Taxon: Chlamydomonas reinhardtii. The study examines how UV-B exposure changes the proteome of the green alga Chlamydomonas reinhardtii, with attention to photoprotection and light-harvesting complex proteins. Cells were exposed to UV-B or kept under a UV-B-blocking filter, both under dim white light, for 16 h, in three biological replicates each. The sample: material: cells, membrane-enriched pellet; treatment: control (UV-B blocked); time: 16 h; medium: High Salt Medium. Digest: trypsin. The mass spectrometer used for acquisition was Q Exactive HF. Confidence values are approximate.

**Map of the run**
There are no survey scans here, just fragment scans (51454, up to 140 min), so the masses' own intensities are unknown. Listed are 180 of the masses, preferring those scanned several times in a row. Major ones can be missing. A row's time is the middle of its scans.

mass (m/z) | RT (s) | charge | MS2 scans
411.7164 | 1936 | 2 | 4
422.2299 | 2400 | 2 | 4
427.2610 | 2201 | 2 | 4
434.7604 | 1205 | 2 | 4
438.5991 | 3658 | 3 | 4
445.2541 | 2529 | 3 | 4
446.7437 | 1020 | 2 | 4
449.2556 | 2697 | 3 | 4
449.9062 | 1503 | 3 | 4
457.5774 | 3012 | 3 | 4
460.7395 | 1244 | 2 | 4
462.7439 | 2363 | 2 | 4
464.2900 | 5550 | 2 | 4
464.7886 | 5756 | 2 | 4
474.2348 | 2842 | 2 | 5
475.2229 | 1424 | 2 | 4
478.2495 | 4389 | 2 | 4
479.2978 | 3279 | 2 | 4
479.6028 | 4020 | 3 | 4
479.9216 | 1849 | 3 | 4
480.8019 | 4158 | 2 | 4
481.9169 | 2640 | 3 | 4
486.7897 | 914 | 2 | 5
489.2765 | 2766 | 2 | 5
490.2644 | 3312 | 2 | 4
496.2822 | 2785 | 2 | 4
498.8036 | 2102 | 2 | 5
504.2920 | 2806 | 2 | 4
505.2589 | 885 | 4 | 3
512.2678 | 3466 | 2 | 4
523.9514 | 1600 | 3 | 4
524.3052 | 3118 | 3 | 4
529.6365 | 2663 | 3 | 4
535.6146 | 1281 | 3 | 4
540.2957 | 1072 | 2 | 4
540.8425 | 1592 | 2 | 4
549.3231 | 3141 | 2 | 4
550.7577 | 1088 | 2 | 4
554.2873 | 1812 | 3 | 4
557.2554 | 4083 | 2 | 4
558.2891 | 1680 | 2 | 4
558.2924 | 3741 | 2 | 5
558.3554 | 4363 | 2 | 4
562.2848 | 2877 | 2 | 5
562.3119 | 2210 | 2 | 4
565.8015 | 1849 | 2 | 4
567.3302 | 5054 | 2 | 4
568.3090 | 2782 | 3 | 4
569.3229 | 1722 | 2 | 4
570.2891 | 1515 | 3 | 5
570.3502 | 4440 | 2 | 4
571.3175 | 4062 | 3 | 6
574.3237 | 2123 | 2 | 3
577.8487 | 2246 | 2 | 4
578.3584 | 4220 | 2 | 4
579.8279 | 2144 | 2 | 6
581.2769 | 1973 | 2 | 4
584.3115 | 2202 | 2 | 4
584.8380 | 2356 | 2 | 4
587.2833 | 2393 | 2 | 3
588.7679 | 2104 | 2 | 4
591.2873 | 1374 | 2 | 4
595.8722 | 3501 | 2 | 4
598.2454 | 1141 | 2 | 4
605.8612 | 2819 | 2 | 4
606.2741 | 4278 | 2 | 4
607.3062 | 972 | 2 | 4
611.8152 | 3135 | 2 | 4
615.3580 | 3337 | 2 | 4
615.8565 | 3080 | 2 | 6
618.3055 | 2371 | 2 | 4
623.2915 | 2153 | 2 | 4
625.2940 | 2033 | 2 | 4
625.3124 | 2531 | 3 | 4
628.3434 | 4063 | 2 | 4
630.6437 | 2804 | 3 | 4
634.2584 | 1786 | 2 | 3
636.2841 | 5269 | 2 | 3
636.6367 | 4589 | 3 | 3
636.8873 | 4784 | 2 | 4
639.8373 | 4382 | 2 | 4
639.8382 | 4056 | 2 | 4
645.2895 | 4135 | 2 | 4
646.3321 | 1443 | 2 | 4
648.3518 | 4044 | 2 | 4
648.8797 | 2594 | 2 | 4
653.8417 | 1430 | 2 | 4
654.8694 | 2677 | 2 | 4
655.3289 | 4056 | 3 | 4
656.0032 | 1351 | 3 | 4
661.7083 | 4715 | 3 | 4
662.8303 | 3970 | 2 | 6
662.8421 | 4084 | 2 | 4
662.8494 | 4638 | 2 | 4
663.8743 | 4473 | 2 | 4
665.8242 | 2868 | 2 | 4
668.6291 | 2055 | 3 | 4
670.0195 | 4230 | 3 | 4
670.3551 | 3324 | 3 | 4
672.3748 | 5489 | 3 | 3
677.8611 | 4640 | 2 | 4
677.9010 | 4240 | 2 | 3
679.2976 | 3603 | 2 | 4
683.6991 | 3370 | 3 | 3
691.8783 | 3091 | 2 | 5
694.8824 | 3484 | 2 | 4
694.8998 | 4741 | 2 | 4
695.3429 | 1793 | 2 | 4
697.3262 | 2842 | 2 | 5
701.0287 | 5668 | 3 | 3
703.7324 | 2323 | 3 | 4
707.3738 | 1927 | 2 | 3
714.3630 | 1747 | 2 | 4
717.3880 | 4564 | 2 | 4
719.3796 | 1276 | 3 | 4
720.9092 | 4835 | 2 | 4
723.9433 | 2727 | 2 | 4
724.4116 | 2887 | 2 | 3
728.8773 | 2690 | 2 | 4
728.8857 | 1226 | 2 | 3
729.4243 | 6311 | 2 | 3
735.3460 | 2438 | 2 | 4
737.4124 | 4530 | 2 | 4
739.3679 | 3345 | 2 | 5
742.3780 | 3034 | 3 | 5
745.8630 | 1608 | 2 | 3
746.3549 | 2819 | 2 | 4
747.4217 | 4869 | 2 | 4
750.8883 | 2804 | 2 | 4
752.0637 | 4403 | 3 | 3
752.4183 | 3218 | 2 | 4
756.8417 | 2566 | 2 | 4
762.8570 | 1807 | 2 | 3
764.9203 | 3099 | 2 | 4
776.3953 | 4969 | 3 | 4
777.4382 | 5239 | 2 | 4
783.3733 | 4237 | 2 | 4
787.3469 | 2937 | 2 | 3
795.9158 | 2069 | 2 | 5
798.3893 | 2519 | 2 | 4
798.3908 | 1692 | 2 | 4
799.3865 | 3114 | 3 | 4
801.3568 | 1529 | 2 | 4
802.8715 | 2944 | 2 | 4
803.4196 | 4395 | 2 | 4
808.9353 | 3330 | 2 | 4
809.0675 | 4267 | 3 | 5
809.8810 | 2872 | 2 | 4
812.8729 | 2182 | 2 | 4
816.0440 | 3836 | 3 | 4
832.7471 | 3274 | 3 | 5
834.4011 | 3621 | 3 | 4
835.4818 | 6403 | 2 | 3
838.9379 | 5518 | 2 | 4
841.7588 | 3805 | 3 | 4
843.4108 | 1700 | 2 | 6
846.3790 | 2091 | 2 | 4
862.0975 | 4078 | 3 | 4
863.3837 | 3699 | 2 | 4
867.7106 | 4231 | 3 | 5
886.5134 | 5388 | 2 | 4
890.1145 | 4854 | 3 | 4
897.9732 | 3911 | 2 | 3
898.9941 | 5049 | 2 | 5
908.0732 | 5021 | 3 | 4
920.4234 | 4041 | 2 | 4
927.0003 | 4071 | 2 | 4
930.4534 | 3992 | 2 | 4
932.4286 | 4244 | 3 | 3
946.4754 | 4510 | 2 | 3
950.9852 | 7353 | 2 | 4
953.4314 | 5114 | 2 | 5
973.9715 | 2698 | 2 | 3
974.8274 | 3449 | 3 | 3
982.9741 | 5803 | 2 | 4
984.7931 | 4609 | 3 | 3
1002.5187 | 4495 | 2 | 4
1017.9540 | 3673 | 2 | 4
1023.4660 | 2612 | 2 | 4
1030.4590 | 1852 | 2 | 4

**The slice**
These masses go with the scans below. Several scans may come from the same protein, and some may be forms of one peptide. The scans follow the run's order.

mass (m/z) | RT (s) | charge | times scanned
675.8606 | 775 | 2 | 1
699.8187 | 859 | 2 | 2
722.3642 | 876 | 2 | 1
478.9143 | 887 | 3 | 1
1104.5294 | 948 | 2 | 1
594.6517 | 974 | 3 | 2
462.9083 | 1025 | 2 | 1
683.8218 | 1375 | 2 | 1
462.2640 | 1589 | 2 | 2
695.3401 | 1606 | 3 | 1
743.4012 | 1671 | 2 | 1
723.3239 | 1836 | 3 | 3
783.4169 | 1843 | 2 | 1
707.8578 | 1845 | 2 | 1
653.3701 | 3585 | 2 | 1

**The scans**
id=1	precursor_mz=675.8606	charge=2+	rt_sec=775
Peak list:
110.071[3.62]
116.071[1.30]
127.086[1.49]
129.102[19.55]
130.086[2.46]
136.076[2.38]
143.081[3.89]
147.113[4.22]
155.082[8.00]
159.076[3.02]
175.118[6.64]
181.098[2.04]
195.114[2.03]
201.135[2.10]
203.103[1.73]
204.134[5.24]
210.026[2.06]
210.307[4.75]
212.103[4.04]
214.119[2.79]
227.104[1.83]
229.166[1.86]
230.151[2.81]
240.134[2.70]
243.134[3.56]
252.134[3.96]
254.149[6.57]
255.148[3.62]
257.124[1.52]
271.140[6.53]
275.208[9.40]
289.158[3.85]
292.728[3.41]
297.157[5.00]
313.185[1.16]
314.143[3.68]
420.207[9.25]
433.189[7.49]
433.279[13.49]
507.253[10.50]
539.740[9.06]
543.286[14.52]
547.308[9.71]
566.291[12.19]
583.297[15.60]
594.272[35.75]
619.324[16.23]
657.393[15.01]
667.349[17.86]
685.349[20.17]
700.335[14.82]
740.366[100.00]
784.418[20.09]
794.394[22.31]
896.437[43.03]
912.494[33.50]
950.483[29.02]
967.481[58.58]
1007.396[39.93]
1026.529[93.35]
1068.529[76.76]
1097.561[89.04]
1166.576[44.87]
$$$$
Call: GPVAGGQVAAPAAER
Assignment confidence: near certain, 99%
Fragment matches: 175.118 (y1), 543.286 (y5), 685.349 (y7), 784.418 (y8), 912.494 (y9), 1026.529 (y11), 1097.561 (y12), 155.082 (b2), 254.149 (b3), 127.086 (a2), 667.349 (precursor-NH3++), 240.134 (internal AAP), 314.143 (internal AGGQ)

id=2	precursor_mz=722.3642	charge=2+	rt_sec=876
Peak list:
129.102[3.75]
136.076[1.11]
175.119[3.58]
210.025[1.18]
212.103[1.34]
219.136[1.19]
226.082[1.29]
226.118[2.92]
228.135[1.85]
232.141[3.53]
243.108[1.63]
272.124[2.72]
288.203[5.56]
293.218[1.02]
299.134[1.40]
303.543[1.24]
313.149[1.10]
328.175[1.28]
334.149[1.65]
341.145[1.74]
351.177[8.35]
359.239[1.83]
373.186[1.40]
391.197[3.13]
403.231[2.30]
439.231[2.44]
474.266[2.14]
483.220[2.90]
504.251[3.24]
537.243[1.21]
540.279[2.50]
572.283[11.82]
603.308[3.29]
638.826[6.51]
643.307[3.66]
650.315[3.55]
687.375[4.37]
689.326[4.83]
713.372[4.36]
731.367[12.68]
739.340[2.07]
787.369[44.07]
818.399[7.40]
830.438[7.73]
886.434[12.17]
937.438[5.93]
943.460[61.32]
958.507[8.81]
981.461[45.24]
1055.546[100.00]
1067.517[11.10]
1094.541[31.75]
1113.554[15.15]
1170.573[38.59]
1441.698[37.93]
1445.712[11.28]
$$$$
Call: TSAAGLGVGSAPGADGR
Assignment confidence: near certain, 99%
Fragment matches: 175.119 (y1), 232.141 (y2), 572.283 (y6), 643.307 (y7), 787.369 (y9), 886.434 (y10), 943.460 (y11), 1113.554 (y13), 313.149 (b4-H2O), 540.279 (b7-H2O), 226.118 (internal APG), 228.135 (internal GLG), 341.145 (internal PGAD)
Likely also present: VNHIYVNSDDIR (2+), giving 288.203 (y2), 351.177 (b3), 403.231 (y3), 818.399 (y7), 981.461 (y8), 1094.541 (y9)

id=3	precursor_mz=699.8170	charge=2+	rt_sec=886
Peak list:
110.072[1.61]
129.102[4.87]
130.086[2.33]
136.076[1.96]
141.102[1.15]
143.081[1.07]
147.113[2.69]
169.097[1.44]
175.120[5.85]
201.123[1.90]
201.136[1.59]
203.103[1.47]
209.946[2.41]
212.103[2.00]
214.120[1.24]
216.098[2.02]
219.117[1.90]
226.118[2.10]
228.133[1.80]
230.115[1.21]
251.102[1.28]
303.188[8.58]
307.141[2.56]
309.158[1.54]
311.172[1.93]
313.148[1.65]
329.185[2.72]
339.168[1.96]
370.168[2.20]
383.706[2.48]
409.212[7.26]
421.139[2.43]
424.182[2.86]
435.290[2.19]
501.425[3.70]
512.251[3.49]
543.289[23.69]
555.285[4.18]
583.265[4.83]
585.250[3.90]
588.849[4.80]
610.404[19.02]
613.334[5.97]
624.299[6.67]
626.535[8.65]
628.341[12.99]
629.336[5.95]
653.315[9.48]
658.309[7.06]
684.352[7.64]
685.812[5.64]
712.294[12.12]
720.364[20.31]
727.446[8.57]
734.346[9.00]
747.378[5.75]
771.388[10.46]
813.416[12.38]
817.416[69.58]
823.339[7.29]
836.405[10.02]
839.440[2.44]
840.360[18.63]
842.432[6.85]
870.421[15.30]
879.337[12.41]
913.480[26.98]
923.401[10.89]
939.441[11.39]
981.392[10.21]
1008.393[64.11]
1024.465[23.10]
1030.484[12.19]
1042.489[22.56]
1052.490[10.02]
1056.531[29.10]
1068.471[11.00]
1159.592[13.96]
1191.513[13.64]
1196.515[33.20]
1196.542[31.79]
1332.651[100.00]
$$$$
Call: TTGAEVQEM(diox)IC(cam)K
Assignment confidence: toss-up, 40%
Fragment matches: 147.113 (y1), 307.141 (y2), 583.265 (y4), 712.294 (y5), 840.360 (y6), 939.441 (y7), 1068.471 (y8), 1196.542 (y10), 203.103 (b2), 129.102 (y1-H2O), 130.086 (y1-NH3), 823.339 (y6-NH3), 313.148 (b4-H2O)

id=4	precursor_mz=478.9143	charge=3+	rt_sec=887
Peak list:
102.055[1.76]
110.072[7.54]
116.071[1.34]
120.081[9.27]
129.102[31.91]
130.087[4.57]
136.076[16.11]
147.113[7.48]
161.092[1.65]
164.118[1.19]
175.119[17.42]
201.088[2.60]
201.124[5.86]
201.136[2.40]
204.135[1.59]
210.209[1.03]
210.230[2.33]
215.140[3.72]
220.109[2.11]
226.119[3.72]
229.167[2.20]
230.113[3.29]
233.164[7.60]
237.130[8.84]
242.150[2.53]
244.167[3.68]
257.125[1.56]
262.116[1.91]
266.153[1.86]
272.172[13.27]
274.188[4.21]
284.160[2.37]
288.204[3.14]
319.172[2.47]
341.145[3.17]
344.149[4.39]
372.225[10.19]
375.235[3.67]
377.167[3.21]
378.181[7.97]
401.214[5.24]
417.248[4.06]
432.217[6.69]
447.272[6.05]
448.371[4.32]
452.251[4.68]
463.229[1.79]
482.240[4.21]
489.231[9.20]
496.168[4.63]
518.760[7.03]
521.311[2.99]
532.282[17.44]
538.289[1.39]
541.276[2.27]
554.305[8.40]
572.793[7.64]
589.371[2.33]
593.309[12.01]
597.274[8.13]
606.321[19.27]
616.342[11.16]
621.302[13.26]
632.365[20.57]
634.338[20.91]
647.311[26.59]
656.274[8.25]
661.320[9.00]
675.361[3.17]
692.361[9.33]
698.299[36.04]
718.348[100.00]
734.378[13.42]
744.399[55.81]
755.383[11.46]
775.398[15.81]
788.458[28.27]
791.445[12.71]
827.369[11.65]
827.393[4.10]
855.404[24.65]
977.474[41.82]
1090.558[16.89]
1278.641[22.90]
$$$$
Call: GVSTLDDIKQC(cam)AK
Assignment confidence: near certain, 99%
Fragment matches: 147.113 (y1), 378.181 (y3), 634.338 (y5), 977.474 (y8), 1090.558 (y9), 1278.641 (y11), 130.087 (y1-NH3), 201.124 (y2-NH3), 226.119 (b3-H2O), 129.102 (a2)

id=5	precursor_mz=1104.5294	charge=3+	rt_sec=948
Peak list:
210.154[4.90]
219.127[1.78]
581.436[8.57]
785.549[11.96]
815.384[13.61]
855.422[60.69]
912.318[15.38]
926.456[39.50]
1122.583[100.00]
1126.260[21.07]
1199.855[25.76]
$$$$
Call: APGASAEHGPSPAANNISGSGAGTEPVAPSPTGPSGR isolated at M+1
Assignment confidence: toss-up, 60%
Fragment matches: 855.422 (y9), 926.456 (y10), 1122.583 (y12), 815.384 (b18++)

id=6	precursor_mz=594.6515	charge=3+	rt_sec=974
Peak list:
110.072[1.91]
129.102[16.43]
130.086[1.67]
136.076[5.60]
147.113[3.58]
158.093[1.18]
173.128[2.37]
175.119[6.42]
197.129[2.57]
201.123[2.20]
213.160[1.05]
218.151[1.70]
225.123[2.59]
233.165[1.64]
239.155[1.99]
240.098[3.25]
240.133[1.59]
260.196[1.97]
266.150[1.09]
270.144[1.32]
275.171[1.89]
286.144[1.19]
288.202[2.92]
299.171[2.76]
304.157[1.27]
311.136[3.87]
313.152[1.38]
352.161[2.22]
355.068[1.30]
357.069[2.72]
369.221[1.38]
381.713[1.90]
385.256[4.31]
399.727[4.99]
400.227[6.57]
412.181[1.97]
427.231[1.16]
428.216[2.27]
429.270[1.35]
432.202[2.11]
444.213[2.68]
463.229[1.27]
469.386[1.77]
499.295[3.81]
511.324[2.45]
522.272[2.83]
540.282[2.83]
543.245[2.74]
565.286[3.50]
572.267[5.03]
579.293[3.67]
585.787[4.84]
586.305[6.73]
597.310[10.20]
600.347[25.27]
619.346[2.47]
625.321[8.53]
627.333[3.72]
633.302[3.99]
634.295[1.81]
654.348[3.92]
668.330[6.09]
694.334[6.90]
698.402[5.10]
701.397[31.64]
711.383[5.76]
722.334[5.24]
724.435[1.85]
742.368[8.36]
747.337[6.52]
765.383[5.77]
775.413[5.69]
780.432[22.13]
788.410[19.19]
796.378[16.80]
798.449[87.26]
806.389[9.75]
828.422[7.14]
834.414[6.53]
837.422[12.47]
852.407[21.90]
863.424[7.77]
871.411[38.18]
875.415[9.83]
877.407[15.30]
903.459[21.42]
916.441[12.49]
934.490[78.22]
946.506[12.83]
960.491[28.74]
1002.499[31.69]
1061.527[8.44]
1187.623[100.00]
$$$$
Call: VAQEKADELPTTNPIR
Assignment confidence: near certain, 99%
Fragment matches: 175.119 (y1), 288.202 (y2), 385.256 (y3), 499.295 (y4), 600.347 (y5), 701.397 (y6), 798.449 (y7), 399.727 (y7++), 299.171 (b3), 428.216 (b4), 742.368 (b7), 871.411 (b8), 158.093 (y1-NH3), 780.432 (y7-H2O), 270.144 (b5-NH3++), 313.152 (internal TNP)

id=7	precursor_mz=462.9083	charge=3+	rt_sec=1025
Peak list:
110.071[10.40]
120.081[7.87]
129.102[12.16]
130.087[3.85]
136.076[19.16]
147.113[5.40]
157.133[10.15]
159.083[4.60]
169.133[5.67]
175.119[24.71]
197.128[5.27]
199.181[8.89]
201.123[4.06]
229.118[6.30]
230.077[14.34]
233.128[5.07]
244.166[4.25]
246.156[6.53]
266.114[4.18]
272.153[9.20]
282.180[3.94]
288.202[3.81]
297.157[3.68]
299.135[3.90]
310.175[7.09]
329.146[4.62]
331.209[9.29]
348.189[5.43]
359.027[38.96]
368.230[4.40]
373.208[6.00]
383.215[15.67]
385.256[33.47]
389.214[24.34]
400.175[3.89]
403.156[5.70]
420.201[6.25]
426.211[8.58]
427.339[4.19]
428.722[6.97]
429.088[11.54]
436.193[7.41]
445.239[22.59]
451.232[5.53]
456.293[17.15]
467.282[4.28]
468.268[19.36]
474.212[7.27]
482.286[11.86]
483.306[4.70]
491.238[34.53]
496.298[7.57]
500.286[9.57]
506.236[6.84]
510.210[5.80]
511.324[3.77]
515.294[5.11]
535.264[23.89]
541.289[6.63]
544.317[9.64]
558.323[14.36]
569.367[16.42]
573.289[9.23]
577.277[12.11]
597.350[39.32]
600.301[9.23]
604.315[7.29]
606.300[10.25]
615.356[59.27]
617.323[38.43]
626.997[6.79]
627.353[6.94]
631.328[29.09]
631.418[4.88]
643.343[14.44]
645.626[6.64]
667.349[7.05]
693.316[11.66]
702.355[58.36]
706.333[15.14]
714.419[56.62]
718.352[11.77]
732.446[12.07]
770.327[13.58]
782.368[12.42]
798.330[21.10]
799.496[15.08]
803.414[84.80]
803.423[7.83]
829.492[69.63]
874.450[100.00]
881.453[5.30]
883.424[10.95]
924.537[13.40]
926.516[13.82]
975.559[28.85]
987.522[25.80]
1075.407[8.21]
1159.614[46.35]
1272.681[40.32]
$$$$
Call: NDVALATAYHGVR
Assignment confidence: near certain, 99%
Fragment matches: 175.119 (y1), 331.209 (y3), 468.268 (y4), 631.328 (y5), 702.355 (y6), 803.414 (y7), 874.450 (y8), 987.522 (y9), 1272.681 (y12), 230.077 (b2), 329.146 (b3), 400.175 (b4), 428.722 (y8-H2O++), 667.349 (b7-H2O), 110.071 (imm. H), 136.076 (imm. Y)

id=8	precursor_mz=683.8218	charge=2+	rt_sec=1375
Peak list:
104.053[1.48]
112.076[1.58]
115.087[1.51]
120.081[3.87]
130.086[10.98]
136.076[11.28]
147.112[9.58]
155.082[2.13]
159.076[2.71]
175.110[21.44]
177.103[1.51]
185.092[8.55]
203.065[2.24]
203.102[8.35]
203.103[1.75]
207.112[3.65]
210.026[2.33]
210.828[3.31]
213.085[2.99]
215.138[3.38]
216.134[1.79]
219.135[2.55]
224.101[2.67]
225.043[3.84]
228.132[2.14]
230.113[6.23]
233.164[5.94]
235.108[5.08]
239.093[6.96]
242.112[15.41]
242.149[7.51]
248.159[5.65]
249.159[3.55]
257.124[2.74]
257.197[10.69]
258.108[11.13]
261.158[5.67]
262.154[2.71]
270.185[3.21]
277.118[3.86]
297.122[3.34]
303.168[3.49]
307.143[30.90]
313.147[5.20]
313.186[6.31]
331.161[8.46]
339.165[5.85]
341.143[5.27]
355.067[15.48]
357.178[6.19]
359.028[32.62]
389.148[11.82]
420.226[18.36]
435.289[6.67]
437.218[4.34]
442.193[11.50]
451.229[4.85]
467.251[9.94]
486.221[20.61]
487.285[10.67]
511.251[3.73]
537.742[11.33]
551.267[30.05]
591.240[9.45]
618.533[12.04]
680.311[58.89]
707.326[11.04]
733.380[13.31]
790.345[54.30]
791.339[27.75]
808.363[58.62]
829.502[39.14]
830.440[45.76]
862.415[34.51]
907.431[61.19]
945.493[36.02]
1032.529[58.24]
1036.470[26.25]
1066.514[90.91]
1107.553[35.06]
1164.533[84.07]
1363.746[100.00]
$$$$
Call: TTGAEVQEMIC(cam)K
Assignment confidence: near certain, 99%
Fragment matches: 147.112 (y1), 307.143 (y2), 420.226 (y3), 551.267 (y4), 680.311 (y5), 808.363 (y6), 907.431 (y7), 1036.470 (y8), 1164.533 (y10), 203.103 (b2), 331.161 (b4), 130.086 (y1-NH3), 790.345 (y6-H2O), 791.339 (y6-NH3), 185.092 (b2-H2O), 242.112 (b3-H2O), 313.147 (b4-H2O), 442.193 (b5-H2O), 175.110 (a2), 303.168 (a4), 159.076 (internal TG), 228.132 (internal VQ), 230.113 (internal TGA), 258.108 (internal QE), 339.165 (internal EVQ-H2O), 357.178 (internal EVQ), 389.148 (internal QEM), 486.221 (internal EVQE), 104.053 (imm. M)

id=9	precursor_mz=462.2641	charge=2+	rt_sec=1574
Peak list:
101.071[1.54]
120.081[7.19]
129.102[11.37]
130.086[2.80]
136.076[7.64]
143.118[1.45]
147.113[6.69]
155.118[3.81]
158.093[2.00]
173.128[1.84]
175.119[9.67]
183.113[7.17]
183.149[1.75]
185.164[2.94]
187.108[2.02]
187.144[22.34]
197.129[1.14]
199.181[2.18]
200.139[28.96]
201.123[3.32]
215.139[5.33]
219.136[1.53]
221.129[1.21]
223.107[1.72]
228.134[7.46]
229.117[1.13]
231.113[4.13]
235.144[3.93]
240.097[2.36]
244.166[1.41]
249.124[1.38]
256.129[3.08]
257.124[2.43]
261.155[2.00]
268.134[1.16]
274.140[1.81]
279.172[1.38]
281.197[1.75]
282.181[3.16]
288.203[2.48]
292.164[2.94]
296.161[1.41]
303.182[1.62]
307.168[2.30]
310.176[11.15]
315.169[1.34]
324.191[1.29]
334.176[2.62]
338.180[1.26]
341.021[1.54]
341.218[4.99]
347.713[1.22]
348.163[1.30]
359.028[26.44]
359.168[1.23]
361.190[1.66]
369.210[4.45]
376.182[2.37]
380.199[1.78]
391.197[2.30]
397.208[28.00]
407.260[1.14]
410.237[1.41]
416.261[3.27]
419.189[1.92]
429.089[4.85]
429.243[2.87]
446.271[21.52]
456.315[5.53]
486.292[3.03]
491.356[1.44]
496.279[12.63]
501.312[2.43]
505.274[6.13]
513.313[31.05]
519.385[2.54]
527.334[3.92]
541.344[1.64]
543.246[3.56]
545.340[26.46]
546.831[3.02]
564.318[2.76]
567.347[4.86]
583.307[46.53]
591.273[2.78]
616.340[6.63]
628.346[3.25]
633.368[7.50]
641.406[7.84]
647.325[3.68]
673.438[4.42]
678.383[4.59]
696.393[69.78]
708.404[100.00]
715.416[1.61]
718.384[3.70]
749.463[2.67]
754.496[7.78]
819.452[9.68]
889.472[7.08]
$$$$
Call: NLLSVSYK
Assignment confidence: near certain, 99%
Fragment matches: 147.113 (y1), 310.176 (y2), 397.208 (y3), 496.279 (y4), 583.307 (y5), 696.393 (y6), 228.134 (b2), 341.218 (b3), 129.102 (y1-H2O), 130.086 (y1-NH3), 292.164 (y2-H2O), 678.383 (y6-H2O), 324.191 (b3-NH3), 410.237 (b4-H2O), 200.139 (a2), 256.129 (internal SVS-H2O), 274.140 (internal SVS), 136.076 (imm. Y)

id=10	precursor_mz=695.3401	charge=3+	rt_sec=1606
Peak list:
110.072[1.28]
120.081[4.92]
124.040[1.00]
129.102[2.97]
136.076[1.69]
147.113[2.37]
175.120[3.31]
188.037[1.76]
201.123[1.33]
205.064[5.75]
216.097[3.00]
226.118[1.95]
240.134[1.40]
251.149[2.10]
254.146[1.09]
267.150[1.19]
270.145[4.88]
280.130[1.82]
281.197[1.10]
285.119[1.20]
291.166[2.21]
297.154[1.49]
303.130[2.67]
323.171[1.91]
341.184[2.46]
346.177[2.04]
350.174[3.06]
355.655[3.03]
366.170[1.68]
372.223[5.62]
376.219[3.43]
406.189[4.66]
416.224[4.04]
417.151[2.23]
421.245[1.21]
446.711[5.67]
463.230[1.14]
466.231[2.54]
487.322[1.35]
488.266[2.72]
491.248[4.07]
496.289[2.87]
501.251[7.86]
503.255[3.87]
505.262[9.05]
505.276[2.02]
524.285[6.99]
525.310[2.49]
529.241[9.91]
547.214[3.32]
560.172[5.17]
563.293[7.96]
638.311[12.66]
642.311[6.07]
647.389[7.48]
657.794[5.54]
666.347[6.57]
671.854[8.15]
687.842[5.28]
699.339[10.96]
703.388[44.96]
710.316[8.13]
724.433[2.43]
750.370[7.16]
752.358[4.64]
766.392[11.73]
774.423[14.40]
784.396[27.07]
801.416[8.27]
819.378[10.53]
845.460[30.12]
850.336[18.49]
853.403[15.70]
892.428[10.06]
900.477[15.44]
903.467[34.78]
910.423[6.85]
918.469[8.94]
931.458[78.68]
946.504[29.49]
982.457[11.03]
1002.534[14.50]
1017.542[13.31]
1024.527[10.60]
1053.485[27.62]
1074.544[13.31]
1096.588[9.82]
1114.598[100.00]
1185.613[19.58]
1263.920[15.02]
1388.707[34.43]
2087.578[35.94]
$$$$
Call: AVRPTGDSFVAETNFDGTAK isolated at M+1
Assignment confidence: near certain, 99%
Fragment matches: 147.113 (y1), 376.219 (y4), 491.248 (y5), 638.311 (y6), 752.358 (y7), 853.403 (y8), 982.457 (y9), 1053.485 (y10), 525.310 (b5), 784.396 (b8), 931.458 (b9), 466.231 (b9++), 129.102 (y1-H2O), 201.123 (y2-NH3), 766.392 (b8-H2O), 903.467 (a9), 120.081 (imm. F)

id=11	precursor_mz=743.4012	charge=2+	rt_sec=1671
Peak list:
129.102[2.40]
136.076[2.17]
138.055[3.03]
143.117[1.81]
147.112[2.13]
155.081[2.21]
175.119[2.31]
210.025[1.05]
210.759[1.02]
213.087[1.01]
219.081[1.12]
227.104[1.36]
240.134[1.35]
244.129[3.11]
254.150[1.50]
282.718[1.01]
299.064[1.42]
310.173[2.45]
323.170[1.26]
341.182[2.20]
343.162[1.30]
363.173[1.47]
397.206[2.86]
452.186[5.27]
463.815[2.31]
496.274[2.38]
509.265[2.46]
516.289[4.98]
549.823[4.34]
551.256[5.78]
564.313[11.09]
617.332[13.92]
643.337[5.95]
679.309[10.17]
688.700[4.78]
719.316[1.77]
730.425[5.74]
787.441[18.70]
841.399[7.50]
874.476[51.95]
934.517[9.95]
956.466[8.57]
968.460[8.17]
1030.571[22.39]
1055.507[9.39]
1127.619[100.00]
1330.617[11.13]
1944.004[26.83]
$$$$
Call: GLSTPGVSGITGAAAAR
Assignment confidence: near certain, 99%
Fragment matches: 175.119 (y1), 516.289 (y6), 617.332 (y7), 730.425 (y8), 787.441 (y9), 874.476 (y10), 1030.571 (y12), 1127.619 (y13), 564.313 (y13++), 240.134 (b3-H2O), 341.182 (b4-H2O), 143.117 (a2), 155.081 (internal PG), 244.129 (internal GVS), 254.150 (internal PGV), 343.162 (internal STPG)

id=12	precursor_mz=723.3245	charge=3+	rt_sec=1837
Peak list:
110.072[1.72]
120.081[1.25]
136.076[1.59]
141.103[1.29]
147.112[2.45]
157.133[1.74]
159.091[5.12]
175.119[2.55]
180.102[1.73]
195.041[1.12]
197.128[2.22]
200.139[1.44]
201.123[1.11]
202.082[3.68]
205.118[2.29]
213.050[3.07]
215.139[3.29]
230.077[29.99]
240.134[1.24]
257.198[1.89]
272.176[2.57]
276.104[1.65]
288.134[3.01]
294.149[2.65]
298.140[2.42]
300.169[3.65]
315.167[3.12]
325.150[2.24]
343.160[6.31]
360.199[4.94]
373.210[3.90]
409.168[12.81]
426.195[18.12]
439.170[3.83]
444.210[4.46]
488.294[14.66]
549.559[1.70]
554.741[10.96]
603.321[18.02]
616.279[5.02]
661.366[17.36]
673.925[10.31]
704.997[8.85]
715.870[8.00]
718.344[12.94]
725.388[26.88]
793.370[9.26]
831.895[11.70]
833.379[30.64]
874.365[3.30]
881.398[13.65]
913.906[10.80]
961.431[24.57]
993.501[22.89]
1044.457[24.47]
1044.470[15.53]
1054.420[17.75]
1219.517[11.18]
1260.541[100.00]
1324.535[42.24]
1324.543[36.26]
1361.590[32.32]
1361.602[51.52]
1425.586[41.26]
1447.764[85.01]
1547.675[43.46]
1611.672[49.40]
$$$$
Call: DNLTLWTSEM(ox)QDDDKNRA
Assignment confidence: near certain, 99%
Fragment matches: 360.199 (y3), 488.294 (y4), 603.321 (y5), 718.344 (y6), 833.379 (y7), 961.431 (y8), 554.741 (y9++), 1324.543 (y11), 1425.586 (y12), 1611.672 (y13), 230.077 (b2), 343.160 (b3), 444.210 (b4), 1044.470 (y9-CH4SO), 1219.517 (y10-H2O), 1260.541 (y11-CH4SO), 1361.590 (y12-CH4SO), 1547.675 (y13-CH4SO), 213.050 (b2-NH3), 325.150 (b3-H2O), 426.195 (b4-H2O), 202.082 (a2), 315.167 (a3), 159.091 (imm. W)

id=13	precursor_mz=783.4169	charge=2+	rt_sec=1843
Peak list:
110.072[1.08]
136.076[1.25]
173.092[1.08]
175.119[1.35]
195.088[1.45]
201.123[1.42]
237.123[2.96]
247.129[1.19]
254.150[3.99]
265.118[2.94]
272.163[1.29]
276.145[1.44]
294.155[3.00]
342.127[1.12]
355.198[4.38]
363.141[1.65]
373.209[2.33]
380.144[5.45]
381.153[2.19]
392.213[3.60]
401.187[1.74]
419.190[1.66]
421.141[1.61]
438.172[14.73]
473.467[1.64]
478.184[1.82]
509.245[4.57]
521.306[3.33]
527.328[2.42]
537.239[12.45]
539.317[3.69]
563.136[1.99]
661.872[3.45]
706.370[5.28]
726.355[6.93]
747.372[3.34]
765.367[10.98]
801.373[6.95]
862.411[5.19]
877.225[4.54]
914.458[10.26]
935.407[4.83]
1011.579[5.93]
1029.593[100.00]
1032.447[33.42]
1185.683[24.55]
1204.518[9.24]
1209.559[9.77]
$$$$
Call: DQHGVPLINTVTGSK
Assignment confidence: near certain, 99%
Fragment matches: 392.213 (y4), 706.370 (y7), 1029.593 (y10), 1185.683 (y12), 661.872 (y13++), 381.153 (b3), 438.172 (b4), 537.239 (b5), 747.372 (b7), 1011.579 (y10-H2O), 363.141 (b3-H2O), 421.141 (b4-NH3), 509.245 (a5), 195.088 (internal HG), 201.123 (internal TV), 254.150 (internal GVP), 294.155 (internal HGV), 539.317 (internal PLINT), 110.072 (imm. H)

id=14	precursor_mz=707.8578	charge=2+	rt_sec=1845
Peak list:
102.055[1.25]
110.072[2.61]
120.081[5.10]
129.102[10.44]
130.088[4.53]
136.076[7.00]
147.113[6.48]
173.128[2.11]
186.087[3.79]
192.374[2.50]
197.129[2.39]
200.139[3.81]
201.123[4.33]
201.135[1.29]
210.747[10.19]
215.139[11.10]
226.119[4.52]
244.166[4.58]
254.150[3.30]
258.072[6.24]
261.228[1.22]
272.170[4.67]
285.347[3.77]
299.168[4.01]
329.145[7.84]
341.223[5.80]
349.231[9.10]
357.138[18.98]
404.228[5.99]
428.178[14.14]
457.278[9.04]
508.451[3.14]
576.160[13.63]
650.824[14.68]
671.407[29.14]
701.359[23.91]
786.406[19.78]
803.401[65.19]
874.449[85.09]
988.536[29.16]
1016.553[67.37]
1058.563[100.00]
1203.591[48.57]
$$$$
Call: unknown

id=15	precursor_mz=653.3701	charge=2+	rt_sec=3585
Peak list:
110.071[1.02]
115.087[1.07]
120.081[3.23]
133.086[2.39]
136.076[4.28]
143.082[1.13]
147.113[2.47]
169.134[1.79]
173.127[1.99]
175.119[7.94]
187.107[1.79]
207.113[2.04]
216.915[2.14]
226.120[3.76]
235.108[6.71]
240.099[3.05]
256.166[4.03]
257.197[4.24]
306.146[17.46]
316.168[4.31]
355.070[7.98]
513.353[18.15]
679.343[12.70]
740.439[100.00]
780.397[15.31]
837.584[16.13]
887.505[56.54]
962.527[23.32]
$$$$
Call: YAALFPQGVLAR
Assignment confidence: very likely, 90%
Fragment matches: 175.119 (y1), 740.439 (y7), 887.505 (y8), 235.108 (b2), 306.146 (b3), 207.113 (a2), 115.087 (internal AA-CO), 143.082 (internal AA), 226.120 (internal PQ), 256.166 (internal AAL), 120.081 (imm. F), 136.076 (imm. Y)

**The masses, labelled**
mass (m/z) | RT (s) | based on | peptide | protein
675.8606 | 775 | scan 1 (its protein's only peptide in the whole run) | GPVAGGQVAAPAAER | NAD(+) kinase (A0A2K3D9W9) (rests on one peptide)
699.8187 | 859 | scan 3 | TTGAEVQEM(diox)IC(cam)K (only a guess) | Small ribosomal subunit protein uS15 N-terminal domain-containing protein (A8IGY1), if the peptide is right
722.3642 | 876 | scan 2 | TSAAGLGVGSAPGADGR | Uncharacterized protein (A0A2K3DYD4)
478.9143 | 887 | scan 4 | GVSTLDDIKQC(cam)AK | Uncharacterized protein (A0A2K3DYD4)
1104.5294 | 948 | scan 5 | APGASAEHGPSPAANNISGSGAGTEPVAPSPTGPSGR isolated at M+1 (uncertain) | PH domain-containing protein (A0A2K3CT15), if the peptide is right
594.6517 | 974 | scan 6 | VAQEKADELPTTNPIR | erb14
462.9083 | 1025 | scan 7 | NDVALATAYHGVR | Uncharacterized protein (A0A2K3DYD4)
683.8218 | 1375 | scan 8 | TTGAEVQEMIC(cam)K | Small ribosomal subunit protein uS15 N-terminal domain-containing protein (A8IGY1)
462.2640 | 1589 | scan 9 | NLLSVSYK | erb14
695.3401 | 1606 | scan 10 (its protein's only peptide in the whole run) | AVRPTGDSFVAETNFDGTAK isolated at M+1 | YchJ-like middle NTF2-like domain-containing protein (A0A2K3DE02) (rests on one peptide)
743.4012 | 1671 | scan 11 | GLSTPGVSGITGAAAAR | PH domain-containing protein (A0A2K3CT15)
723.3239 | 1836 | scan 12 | DNLTLWTSEM(ox)QDDDKNRA | erb14
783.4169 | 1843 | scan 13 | DQHGVPLINTVTGSK | Small ribosomal subunit protein uS15 N-terminal domain-containing protein (A8IGY1)
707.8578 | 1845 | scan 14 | unlabelled | -
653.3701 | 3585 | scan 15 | YAALFPQGVLAR | THO complex subunit 2 (A0A2K3D2S9)

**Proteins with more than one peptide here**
- Scans 2, 4 and 7: 3 peptides of Uncharacterized protein (CHLRE_03g190281v5, A0A2K3DYD4). These scans cover residues 62-78, 97-109 and 115-127 of its 194 residues.
- Scans 6, 9 and 12: 3 peptides of 14-3-3-like protein (erb14, Q7X7A7). These scans cover residues 48-55, 159-174 and 230-247 of its 247 residues.
- Scans 8 and 13: 2 peptides of Small ribosomal subunit protein uS15 N-terminal domain-containing protein (CHLRE_07g331900v5, A8IGY1). These scans cover residues 28-39 and 56-70 of its 151 residues. Scan 3 may belong here too.